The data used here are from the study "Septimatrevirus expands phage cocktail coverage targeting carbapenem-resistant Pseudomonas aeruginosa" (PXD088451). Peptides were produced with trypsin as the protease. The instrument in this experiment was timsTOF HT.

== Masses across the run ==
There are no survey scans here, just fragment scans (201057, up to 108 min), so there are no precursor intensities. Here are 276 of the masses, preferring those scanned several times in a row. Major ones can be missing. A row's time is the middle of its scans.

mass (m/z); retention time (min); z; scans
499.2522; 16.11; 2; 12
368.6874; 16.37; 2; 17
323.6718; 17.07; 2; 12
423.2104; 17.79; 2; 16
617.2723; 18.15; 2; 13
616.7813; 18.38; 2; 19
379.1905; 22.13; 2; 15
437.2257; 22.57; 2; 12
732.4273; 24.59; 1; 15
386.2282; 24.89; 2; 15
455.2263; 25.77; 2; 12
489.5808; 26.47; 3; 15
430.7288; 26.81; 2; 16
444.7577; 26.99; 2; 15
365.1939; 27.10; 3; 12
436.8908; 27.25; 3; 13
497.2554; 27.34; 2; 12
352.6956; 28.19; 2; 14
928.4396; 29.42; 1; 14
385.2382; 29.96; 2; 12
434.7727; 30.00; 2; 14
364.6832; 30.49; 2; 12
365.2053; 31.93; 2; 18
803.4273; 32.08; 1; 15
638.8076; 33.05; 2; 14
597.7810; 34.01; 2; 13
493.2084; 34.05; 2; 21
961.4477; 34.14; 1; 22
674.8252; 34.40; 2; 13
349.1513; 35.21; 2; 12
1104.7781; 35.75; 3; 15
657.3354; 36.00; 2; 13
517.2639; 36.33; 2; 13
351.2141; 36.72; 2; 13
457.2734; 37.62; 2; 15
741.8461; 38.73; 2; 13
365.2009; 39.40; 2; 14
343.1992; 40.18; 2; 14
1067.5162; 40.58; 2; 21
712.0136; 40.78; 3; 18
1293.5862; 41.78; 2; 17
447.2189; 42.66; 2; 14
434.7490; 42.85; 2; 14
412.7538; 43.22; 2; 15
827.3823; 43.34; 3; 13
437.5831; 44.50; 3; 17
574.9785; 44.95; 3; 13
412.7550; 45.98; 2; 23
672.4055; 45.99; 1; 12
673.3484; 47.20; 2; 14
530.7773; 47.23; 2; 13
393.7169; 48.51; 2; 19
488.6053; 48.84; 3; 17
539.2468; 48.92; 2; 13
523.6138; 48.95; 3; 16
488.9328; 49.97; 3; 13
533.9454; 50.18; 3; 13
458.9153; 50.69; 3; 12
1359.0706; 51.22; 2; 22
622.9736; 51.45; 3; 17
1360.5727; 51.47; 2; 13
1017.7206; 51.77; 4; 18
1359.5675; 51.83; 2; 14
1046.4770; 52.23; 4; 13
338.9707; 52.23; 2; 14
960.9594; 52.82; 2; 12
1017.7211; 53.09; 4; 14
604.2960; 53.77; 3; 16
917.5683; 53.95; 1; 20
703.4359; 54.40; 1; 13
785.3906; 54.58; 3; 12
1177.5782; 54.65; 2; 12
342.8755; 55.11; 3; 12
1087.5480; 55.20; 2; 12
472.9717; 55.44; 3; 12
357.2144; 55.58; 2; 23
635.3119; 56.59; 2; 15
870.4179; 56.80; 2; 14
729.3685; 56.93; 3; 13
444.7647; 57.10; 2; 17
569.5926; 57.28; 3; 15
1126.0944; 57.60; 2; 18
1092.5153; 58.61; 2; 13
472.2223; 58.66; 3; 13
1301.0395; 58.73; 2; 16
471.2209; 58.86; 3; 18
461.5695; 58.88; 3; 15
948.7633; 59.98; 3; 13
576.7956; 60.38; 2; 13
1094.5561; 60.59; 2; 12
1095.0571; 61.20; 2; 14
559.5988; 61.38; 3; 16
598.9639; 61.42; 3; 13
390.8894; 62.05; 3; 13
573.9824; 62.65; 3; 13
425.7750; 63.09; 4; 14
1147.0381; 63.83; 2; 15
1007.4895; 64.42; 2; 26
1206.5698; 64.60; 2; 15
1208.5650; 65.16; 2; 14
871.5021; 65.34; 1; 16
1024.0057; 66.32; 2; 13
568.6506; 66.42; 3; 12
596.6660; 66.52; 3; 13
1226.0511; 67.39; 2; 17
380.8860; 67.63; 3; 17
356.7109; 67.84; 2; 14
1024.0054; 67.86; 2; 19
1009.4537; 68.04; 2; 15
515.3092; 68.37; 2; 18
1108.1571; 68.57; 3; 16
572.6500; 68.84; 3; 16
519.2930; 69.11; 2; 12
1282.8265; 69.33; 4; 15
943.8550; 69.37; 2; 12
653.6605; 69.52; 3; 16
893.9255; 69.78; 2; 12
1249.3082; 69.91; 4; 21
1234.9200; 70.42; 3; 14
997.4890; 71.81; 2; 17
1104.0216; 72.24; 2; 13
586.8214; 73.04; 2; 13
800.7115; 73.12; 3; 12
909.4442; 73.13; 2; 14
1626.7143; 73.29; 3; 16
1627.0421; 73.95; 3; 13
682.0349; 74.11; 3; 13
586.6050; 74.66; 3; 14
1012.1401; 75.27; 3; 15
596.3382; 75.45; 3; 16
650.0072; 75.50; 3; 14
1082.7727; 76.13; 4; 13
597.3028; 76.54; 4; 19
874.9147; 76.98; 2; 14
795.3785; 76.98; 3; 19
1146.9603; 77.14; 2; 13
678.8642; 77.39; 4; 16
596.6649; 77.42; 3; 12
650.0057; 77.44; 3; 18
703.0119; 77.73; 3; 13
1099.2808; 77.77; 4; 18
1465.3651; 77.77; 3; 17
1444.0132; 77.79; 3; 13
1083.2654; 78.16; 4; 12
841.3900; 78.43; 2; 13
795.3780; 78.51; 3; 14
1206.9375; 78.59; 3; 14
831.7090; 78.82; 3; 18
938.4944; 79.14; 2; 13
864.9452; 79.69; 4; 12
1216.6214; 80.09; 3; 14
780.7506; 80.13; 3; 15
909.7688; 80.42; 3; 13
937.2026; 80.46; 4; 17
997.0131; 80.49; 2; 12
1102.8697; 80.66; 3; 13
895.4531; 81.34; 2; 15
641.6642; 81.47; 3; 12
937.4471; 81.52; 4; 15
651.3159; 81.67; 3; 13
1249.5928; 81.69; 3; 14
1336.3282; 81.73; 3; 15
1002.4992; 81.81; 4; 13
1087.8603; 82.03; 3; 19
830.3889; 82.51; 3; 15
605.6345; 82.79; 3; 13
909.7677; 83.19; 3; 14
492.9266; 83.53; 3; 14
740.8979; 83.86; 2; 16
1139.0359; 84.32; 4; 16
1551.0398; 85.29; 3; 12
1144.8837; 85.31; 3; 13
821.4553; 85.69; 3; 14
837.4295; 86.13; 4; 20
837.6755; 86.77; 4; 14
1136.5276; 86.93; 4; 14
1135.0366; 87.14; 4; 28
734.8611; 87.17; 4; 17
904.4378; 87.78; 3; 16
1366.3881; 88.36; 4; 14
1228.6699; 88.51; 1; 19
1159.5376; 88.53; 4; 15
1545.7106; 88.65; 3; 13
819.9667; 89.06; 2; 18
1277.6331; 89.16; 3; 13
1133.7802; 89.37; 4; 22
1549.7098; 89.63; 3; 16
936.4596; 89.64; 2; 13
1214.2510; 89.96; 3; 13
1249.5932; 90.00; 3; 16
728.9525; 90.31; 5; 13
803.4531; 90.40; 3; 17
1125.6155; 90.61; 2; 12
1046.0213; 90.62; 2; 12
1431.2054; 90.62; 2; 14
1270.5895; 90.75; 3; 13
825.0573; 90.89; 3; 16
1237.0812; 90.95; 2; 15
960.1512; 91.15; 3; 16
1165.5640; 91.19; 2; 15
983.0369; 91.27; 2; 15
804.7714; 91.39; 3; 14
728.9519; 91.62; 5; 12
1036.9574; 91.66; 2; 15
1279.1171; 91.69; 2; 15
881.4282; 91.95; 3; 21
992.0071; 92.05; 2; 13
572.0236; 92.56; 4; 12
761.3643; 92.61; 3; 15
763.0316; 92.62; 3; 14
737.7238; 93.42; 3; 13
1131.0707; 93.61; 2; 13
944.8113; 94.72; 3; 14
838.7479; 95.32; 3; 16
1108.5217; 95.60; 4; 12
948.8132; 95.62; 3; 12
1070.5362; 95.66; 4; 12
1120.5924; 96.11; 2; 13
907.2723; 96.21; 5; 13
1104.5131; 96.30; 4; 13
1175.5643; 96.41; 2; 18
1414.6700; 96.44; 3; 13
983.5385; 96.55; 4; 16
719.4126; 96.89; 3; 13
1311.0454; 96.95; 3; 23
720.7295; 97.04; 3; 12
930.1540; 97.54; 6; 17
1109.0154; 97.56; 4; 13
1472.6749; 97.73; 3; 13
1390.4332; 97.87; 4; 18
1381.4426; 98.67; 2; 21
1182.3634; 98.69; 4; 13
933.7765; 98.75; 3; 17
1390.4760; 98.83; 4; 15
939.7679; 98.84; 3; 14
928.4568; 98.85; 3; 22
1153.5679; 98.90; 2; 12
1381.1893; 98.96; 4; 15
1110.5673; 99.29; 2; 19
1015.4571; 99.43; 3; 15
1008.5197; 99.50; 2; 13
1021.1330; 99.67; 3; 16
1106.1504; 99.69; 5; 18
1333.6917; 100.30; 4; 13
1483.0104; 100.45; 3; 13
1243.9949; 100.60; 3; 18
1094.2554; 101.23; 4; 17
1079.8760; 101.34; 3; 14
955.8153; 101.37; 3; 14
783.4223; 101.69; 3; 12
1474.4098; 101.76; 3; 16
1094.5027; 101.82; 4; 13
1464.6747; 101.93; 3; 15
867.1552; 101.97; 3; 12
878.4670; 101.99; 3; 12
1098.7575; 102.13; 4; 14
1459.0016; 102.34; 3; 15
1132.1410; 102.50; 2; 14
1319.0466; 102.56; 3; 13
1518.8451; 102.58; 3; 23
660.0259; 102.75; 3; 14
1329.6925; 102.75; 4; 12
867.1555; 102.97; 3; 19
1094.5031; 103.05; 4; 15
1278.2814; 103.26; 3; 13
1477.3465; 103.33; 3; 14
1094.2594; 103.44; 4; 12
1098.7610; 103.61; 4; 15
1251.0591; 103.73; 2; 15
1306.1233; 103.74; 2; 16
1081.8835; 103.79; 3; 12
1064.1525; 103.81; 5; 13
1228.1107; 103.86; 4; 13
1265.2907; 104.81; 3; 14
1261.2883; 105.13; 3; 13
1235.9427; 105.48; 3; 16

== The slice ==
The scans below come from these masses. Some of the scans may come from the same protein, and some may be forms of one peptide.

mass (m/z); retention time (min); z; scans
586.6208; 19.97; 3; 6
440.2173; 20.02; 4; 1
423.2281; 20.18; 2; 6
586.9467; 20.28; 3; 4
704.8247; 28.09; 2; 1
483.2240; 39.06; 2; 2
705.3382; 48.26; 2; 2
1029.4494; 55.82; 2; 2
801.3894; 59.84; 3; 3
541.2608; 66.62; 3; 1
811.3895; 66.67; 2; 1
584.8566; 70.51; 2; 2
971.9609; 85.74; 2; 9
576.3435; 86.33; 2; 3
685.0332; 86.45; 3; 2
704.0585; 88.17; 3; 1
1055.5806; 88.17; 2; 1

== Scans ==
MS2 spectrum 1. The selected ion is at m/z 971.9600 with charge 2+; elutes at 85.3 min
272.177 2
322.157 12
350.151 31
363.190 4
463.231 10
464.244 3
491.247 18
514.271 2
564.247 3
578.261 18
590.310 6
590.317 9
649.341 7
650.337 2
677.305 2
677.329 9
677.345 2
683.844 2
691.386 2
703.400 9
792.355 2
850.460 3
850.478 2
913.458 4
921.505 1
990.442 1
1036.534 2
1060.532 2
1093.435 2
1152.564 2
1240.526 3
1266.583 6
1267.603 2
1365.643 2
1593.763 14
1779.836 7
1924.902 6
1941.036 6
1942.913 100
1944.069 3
Peak assignments: a2+ 322.157, b2+ 350.151, y3+ 363.190, b3+ 463.231, y4+ 491.247, b4+ 578.261, y5+ 590.317, b5+ 677.329, y6+ 703.400, b6+ 792.355, y7+ 850.460, y8+ 921.505, y9+ 1036.534, b9+ 1093.435, b10+ 1240.526, y11+ 1266.583, y12+ 1365.643, y14+ 1593.763, y15+ 1779.836, parent+ 1942.913
Peptide: YWLDVDDDAFLVQSEK
Posterior probability: 0.99
Also possible: nothing close

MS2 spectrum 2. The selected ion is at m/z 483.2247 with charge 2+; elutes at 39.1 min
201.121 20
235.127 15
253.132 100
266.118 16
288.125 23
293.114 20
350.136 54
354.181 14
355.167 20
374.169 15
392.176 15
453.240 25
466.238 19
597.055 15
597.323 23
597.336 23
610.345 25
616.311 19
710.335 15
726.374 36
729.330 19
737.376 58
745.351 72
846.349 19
Peak assignments: y2+ 253.132, internal YE 293.114, b3+ 350.136, y3+ 354.181, y4+ 453.240, y5+ 616.311, y6+ 745.351
Peptide: GYEYVTPH
Posterior probability: 0.99
Also possible: nothing close

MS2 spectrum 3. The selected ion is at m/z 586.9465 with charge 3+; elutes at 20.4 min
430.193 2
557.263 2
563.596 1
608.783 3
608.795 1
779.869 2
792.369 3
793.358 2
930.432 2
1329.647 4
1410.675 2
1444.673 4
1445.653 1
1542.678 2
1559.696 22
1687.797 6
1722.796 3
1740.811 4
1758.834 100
Peak assignments: b4+ 430.193, y12++ 608.783, y9+ 930.432, y13+ 1329.647, b14+ 1410.675, y14+ 1444.673, y15-NH3+ 1542.678, y15+ 1559.696, y16+ 1687.797, parent+ 1758.834
Peptide: AKDDISQAHSTAQGSN(+0.98)K
Posterior probability: 0.80
Also possible: AKDDISQAHSTAQ(+0.98)GSNK (confidence 0.15)

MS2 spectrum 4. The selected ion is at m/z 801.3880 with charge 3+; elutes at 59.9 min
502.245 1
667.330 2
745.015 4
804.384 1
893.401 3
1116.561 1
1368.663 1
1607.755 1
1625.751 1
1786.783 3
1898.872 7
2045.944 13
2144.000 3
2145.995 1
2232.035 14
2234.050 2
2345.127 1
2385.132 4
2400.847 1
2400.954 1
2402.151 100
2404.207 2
Peak assignments: y10++ 502.245, y7+ 667.330, y8+ 804.384, y16++ 893.401, y11+ 1116.561, y13+ 1368.663, y15-H2O+ 1607.755, y15+ 1625.751, y17+ 1898.872, y18+ 2045.944, y20+ 2232.035, y21+ 2345.127, parent+ 2402.151
Peptide: GLSVFLC(+57.02)EQHDLAQHTSSASSK
Posterior probability: 0.99
Also possible: nothing close

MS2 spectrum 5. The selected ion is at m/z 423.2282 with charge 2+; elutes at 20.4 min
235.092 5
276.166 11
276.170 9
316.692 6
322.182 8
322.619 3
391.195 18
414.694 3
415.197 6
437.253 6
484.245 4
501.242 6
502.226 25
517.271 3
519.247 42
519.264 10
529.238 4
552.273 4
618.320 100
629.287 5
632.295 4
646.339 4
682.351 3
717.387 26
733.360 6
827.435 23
Peak assignments: y2+ 276.166, y3+ 391.195, b4-H2O+ 437.253, y4-H2O+ 501.242, y4-NH3+ 502.226, y4+ 519.247, b5-H2O+ 552.273, y5+ 618.320, y6+ 717.387
Peptide: QVVQDTR
Posterior probability: 0.99
Also possible: nothing close

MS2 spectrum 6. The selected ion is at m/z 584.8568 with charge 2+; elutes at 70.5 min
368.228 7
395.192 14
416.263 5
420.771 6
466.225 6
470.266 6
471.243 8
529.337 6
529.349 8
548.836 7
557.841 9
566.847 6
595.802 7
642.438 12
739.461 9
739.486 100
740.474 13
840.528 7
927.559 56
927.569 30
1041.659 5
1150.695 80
Peak assignments: y3+ 416.263, y7++ 420.771, y4+ 529.349, y5+ 642.438, y6+ 739.486, y7+ 840.528, y8+ 927.559
Peptide: QISTPLLQLR
Posterior probability: 0.99
Also possible: nothing close

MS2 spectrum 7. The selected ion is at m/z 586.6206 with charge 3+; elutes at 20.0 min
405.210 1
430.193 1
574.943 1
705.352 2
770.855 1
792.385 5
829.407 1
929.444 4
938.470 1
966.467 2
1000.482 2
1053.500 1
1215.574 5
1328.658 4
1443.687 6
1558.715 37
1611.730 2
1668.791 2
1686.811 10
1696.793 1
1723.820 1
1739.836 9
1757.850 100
Peak assignments: y4+ 405.210, b4+ 430.193, y7+ 705.352, y15-H2O++ 770.855, y8+ 792.385, b8+ 829.407, y9+ 929.444, a9+ 938.470, b9+ 966.467, y10+ 1000.482, b10+ 1053.500, y12+ 1215.574, y13+ 1328.658, y14+ 1443.687, y15+ 1558.715, b16+ 1611.730, y16-H2O+ 1668.791, y16+ 1686.811, parent+ 1757.850
Peptide: AKDDISQAHSTAQGSNK
Posterior probability: 0.99
Also possible: nothing close

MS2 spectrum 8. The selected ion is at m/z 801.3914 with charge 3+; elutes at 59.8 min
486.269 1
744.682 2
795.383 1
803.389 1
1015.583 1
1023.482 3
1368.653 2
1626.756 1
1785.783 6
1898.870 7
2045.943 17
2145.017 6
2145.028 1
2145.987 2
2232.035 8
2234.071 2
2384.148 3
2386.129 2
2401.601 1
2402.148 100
The same precursor as scan 4 and at about the same time. The peaks in common include scan 4's y13+, y17+, y18+ and y20+.
Peak assignments: b5-H2O+ 486.269, y20+++ 744.682, parent-H2O+++ 795.383, y18++ 1023.482, y13+ 1368.653, y16+ 1785.783, y17+ 1898.870, y18+ 2045.943, y19+ 2145.017, y20+ 2232.035, parent+ 2402.148
Peptide: GLSVFLC(+57.02)EQHDLAQHTSSASSK
Posterior probability: 0.90
Also possible: nothing close

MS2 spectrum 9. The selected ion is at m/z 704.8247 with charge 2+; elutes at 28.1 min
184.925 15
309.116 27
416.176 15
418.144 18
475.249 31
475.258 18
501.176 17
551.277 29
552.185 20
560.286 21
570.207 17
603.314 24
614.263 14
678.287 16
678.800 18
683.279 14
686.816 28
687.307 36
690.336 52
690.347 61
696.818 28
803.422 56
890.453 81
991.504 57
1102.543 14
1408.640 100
Peak assignments: internal SQAE 416.176, b3+ 418.144, y4+ 475.249, b4-H2O+ 501.176, y10-H2O++ 551.277, y10++ 560.286, y5+ 603.314, y6+ 690.347, y7+ 803.422, y8+ 890.453, y9+ 991.504, y10-NH3+ 1102.543, parent+ 1408.640
Peptide: EC(+57.02)QTSLSQAEQK
Posterior probability: 0.99
Also possible: nothing close

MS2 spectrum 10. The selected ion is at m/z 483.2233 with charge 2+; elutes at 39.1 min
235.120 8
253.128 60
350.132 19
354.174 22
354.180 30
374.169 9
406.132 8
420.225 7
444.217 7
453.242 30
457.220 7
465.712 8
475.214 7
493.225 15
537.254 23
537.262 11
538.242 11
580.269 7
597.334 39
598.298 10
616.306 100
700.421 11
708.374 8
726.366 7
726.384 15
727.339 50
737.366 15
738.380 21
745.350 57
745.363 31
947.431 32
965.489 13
The same precursor as scan 2 and at about the same time. Shared peaks include that scan's b3+, y2+, y3+, y4+, y5+ and y6+.
Peak assignments: y2+ 253.128, b3+ 350.132, y3+ 354.180, y4+ 453.242, internal EYVT 493.225, y5-H2O+ 598.298, y5+ 616.306, y6-H2O+ 727.339, y6+ 745.350
Peptide: GYEYVTPH
Posterior probability: 0.99
Also possible: nothing close

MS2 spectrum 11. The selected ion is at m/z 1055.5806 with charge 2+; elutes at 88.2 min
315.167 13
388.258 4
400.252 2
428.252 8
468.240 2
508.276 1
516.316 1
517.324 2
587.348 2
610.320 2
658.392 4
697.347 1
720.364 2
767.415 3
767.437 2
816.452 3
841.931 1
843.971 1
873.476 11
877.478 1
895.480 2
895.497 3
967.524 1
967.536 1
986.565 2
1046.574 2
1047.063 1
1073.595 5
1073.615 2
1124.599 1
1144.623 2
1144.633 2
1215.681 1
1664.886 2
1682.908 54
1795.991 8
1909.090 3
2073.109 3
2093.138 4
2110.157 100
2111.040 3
Peak assignments: b3+ 315.167, y4+ 388.258, b4+ 428.252, b5-NH3+ 508.276, y5+ 516.316, y6+ 587.348, internal PLEQAA 610.320, y7+ 658.392, b7+ 767.437, y9+ 816.452, y10+ 873.476, b8-H2O+ 877.478, b8+ 895.497, y11+ 986.565, parent-H2O++ 1046.574, parent-NH3++ 1047.063, y12+ 1073.595, b11+ 1124.599, y13+ 1144.633, y14+ 1215.681, y18-H2O+ 1664.886, y18+ 1682.908, y19+ 1795.991, y20+ 1909.090, parent+ 2110.157
Peptide: SNLLPLEQAASLGGTAAQALGK
Posterior probability: 0.99
Also possible: nothing close

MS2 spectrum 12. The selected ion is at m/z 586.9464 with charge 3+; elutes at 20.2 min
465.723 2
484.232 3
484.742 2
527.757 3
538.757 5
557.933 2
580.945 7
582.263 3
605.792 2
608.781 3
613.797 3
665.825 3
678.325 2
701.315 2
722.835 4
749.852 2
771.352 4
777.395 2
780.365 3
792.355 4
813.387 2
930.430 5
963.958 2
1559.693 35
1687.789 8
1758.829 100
Against scan 7, this peptide measures about 0.98 Da heavier. Moved by the same mass: scan 7's y9+ to 930.430, y15+ to 1559.693, y16+ to 1687.789.
Peak assignments: y9++ 465.723, parent-H2O+++ 580.945, y12++ 608.781, y14++ 722.835, y15-H2O++ 771.352, y9+ 930.430, y15+ 1559.693, y16+ 1687.789, parent+ 1758.829
Peptide: AKDDISQAHSTAQGSN(+0.98)K
Posterior probability: 0.55
Also possible: AKDDISQAHSTAQ(+0.98)GSNK (confidence 0.20)

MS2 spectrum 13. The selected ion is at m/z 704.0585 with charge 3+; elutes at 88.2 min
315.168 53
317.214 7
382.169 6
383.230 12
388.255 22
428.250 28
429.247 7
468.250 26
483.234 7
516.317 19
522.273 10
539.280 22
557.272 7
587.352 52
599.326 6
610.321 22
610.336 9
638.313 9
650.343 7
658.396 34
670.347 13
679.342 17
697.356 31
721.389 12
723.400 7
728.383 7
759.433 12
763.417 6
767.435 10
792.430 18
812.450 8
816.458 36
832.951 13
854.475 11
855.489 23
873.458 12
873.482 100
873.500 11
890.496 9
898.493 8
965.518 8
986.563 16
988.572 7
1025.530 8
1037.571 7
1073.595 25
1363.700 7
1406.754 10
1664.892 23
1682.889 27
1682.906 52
The same neutral mass as scan 11, in a different charge state and at about the same time. Recurring here: that scan's y5+, y6+, y7+, y9+, y10+, y11+, y12+ and y18+.
Peak assignments: b3+ 315.168, y3+ 317.214, y4+ 388.255, b4+ 428.250, y5+ 516.317, internal PLEQA 539.280, y6+ 587.352, y14-H2O++ 599.326, internal PLEQAA 610.321, y7+ 658.396, y16-NH3++ 728.383, y8+ 759.433, b7+ 767.435, y9+ 816.458, y18-H2O++ 832.951, y10+ 873.482, y19++ 898.493, y11+ 986.563, b10+ 1037.571, y12+ 1073.595, y18-H2O+ 1664.892, y18+ 1682.906
Peptide: SNLLPLEQAASLGGTAAQALGK
Posterior probability: 0.99
Also possible: nothing close

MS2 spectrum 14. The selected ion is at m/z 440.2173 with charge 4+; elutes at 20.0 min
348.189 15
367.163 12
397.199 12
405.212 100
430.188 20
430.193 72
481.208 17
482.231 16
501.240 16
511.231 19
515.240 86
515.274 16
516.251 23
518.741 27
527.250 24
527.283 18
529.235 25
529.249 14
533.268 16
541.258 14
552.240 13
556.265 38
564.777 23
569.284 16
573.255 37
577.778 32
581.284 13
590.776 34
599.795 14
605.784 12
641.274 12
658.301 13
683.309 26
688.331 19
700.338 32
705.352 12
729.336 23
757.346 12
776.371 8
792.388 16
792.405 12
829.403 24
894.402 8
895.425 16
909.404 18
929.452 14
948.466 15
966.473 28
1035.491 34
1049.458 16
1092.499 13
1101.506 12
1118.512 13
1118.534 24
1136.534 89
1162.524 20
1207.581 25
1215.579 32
The same neutral mass as scan 7, in a different charge state and at about the same time. The peaks in common include that scan's b4+, b8+, b9+, y4+, y7+, y8+, y9+ and y12+.
Peak assignments: y3+ 348.189, y4+ 405.212, b4+ 430.193, y5-NH3+ 516.251, b10-NH3++ 518.741, b10++ 527.250, y5+ 533.268, y11-NH3++ 556.265, y11++ 564.777, b11++ 577.778, y7-NH3+ 688.331, y7+ 705.352, y8+ 792.388, b8+ 829.403, y9+ 929.452, b9-H2O+ 948.466, b9+ 966.473, b10-H2O+ 1035.491, b11-H2O+ 1136.534, b12-H2O+ 1207.581, y12+ 1215.579
Peptide: AKDDISQAHSTAQGSNK
Posterior probability: 0.99
Also possible: nothing close

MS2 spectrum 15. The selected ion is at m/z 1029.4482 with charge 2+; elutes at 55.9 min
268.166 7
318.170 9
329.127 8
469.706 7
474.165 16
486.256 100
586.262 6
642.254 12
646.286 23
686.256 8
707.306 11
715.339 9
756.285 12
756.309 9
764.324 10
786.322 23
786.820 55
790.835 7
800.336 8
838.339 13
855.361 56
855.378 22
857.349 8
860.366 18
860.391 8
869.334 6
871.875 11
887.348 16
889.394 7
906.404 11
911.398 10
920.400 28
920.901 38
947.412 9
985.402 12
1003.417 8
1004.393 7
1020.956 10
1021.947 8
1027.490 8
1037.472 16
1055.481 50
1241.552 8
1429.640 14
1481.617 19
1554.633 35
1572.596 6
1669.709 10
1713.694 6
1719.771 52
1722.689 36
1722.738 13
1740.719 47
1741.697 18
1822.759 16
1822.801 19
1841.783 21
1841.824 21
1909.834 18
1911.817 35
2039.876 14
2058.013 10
Peak assignments: internal PAV 268.166, y3+ 318.170, internal C(+57.02)PA 329.127, b4+ 474.165, y5+ 486.256, b6+ 642.254, y6+ 646.286, b7+ 756.309, y8-NH3+ 800.336, b8-NH3+ 838.339, b8+ 855.361, y10-H2O+ 985.402, y10+ 1003.417, a10+ 1027.490, b10-H2O+ 1037.472, b10+ 1055.481, b12+ 1241.552, b15-H2O+ 1554.633, b16+ 1669.709, b17-H2O+ 1722.738, b17+ 1740.719, b18-NH3+ 1822.759
Peptide: C(+57.02)PDTPANVTVDANGC(+57.02)PAVAE
Posterior probability: 0.99
Also possible: nothing close

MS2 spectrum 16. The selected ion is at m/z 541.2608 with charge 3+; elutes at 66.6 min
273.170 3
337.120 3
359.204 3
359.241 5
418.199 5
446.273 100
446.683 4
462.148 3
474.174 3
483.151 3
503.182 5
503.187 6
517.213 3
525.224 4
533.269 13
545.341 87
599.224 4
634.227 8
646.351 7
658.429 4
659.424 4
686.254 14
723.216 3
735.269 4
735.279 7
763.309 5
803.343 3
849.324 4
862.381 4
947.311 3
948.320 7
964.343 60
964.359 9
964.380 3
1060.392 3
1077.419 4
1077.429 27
Peak assignments: y5++ 273.170, y3+ 359.241, y4+ 446.273, b4+ 503.187, y5+ 545.341, b5+ 634.227, y6+ 658.429, b6+ 735.279, b7+ 849.324, b8-NH3+ 947.311, b8+ 964.343, b9-NH3+ 1060.392, b9+ 1077.429
Peptide: DYSHMTNDLVSAIR
Posterior probability: 0.99
Also possible: nothing close

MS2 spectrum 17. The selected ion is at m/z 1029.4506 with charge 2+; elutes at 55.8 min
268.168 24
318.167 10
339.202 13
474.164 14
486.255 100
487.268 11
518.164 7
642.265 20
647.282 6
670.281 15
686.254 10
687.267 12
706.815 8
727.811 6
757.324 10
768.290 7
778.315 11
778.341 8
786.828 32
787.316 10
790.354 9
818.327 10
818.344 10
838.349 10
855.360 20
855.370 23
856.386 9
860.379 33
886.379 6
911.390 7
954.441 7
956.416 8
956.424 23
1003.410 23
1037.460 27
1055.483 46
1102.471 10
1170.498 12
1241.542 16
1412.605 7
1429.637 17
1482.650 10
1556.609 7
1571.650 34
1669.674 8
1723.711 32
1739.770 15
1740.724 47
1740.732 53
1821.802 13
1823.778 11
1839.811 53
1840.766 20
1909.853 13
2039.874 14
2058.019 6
Same precursor as scan 15 and at about the same time. Shared peaks include scan 15's b8+, b10+, b12+, b16+, b17+, y3+, y5+ and y10+.
Peak assignments: y3+ 318.167, internal PAVA 339.202, b4+ 474.164, y5+ 486.255, b6+ 642.265, b8-NH3+ 838.349, b8+ 855.370, b9+ 956.416, y10+ 1003.410, b10-H2O+ 1037.460, b10+ 1055.483, y11+ 1102.471, b11+ 1170.498, b12+ 1241.542, b14+ 1412.605, b16+ 1669.674, b17-NH3+ 1723.711, b17+ 1740.732, b18-H2O+ 1821.802, b18+ 1839.811
Peptide: C(+57.02)PDTPANVTVDANGC(+57.02)PAVAE
Posterior probability: 0.99
Also possible: nothing close

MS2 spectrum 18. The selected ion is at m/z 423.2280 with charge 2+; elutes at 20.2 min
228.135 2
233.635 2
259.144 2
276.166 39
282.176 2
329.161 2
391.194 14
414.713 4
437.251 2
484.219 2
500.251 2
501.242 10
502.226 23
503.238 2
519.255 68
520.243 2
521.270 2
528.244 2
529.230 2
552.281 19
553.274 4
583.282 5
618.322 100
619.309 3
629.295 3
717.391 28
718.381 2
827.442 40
Same precursor as scan 5 and at about the same time. The peaks in common include that scan's y2+, y3+, y4+, y5+ and y6+.
Peak assignments: b2+ 228.135, y2-NH3+ 259.144, y2+ 276.166, y3+ 391.194, parent-NH3++ 414.713, b4-H2O+ 437.251, y4-H2O+ 501.242, y4-NH3+ 502.226, y4+ 519.255, b5-H2O+ 552.281, y5+ 618.322, y6+ 717.391
Peptide: QVVQDTR
Posterior probability: 0.99
Also possible: nothing close

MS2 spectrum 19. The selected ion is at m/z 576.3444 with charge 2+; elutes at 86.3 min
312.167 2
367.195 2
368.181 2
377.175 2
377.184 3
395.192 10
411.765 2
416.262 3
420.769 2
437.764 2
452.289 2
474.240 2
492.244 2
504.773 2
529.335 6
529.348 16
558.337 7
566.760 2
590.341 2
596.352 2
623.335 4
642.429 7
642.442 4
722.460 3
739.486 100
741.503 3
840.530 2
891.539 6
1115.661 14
Relative to scan 6, this peptide measures about 17.02 Da lighter. Recurring here: scan 6's y3+, y4+, y5+, y6+, y7+ and y7++.
Peak assignments: b4-H2O+ 395.192, y7-H2O++ 411.765, y3+ 416.262, y7++ 420.769, internal PLLQ 452.289, b5-H2O+ 492.244, y4+ 529.348, b6+ 623.335, y5+ 642.429, y6-NH3+ 722.460, y6+ 739.486, y7+ 840.530
Peptide: (-17.03)-QISTPLLQLR
Posterior probability: 0.99
Also possible: nothing close

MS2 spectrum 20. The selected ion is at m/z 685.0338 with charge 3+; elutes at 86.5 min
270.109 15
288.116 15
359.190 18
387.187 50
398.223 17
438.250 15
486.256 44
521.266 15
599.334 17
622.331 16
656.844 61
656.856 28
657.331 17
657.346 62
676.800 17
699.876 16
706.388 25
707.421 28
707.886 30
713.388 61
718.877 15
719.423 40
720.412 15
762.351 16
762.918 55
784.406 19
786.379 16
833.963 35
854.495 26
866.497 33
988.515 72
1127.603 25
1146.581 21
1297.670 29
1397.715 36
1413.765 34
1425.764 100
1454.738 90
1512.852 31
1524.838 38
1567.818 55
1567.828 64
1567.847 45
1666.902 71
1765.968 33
Peak assignments: -
Peptide: no peptide assigned

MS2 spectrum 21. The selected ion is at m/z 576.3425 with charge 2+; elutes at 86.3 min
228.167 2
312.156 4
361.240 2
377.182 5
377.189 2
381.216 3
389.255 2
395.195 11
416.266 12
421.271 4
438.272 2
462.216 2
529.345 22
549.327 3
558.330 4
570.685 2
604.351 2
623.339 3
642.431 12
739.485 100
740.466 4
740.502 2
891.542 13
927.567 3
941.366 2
Same precursor as scan 19 and at about the same time. Shared peaks include scan 19's b6+, y3+, y4+, y5+ and y6+.
Peak assignments: b3+ 312.156, b4-H2O+ 395.195, y3+ 416.266, y4+ 529.345, b6+ 623.339, y5+ 642.431, y6+ 739.485, y8+ 927.567
Peptide: (-17.03)-QISTPLLQLR
Posterior probability: 0.99
Also possible: nothing close

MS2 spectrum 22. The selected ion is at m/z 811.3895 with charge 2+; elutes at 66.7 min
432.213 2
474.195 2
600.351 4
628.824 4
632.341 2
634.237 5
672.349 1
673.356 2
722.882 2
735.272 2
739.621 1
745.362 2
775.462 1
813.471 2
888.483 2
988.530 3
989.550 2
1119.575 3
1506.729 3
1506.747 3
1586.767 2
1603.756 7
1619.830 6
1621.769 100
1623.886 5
Peak assignments: y11++ 628.824, b5+ 634.237, y12++ 672.349, b6+ 735.272, y13-NH3++ 745.362, y9+ 988.530, y10+ 1119.575, y13+ 1506.729
Peptide: DYSHMTNDLVSAIR
Posterior probability: 0.90
Also possible: nothing close

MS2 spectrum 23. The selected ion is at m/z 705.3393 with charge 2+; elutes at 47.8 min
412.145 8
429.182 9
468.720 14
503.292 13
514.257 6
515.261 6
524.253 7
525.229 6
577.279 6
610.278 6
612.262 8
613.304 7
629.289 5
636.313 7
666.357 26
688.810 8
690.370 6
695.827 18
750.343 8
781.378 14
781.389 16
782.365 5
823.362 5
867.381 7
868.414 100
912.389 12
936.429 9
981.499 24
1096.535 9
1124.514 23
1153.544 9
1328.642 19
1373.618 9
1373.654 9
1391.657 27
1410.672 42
Peak assignments: b5-NH3+ 412.145, y4+ 503.292, b6-H2O+ 524.253, b6-NH3+ 525.229, y10++ 577.279, b7-NH3+ 612.262, b7+ 629.289, y5+ 666.357, y6+ 781.389, y7+ 868.414, y8+ 981.499, y9+ 1096.535, y10+ 1153.544
Peptide: ANAGDISDYSLQR
Posterior probability: 0.99
Also possible: nothing close

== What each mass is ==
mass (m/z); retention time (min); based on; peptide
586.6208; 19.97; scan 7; AKDDISQAHSTAQGSNK
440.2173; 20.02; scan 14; AKDDISQAHSTAQGSNK
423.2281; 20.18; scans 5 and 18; QVVQDTR
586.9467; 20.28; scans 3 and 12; AKDDISQAHSTAQGSN(+0.98)K (site uncertain)
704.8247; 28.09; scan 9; EC(+57.02)QTSLSQAEQK
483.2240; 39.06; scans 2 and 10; GYEYVTPH
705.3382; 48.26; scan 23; ANAGDISDYSLQR
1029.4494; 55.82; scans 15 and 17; C(+57.02)PDTPANVTVDANGC(+57.02)PAVAE
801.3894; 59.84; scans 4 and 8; GLSVFLC(+57.02)EQHDLAQHTSSASSK
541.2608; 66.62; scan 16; DYSHMTNDLVSAIR
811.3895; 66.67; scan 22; DYSHMTNDLVSAIR
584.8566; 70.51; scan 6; QISTPLLQLR
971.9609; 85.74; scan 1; YWLDVDDDAFLVQSEK
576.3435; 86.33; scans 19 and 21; (-17.03)-QISTPLLQLR
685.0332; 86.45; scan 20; unlabelled
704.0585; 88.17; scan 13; SNLLPLEQAASLGGTAAQALGK
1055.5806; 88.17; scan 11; SNLLPLEQAASLGGTAAQALGK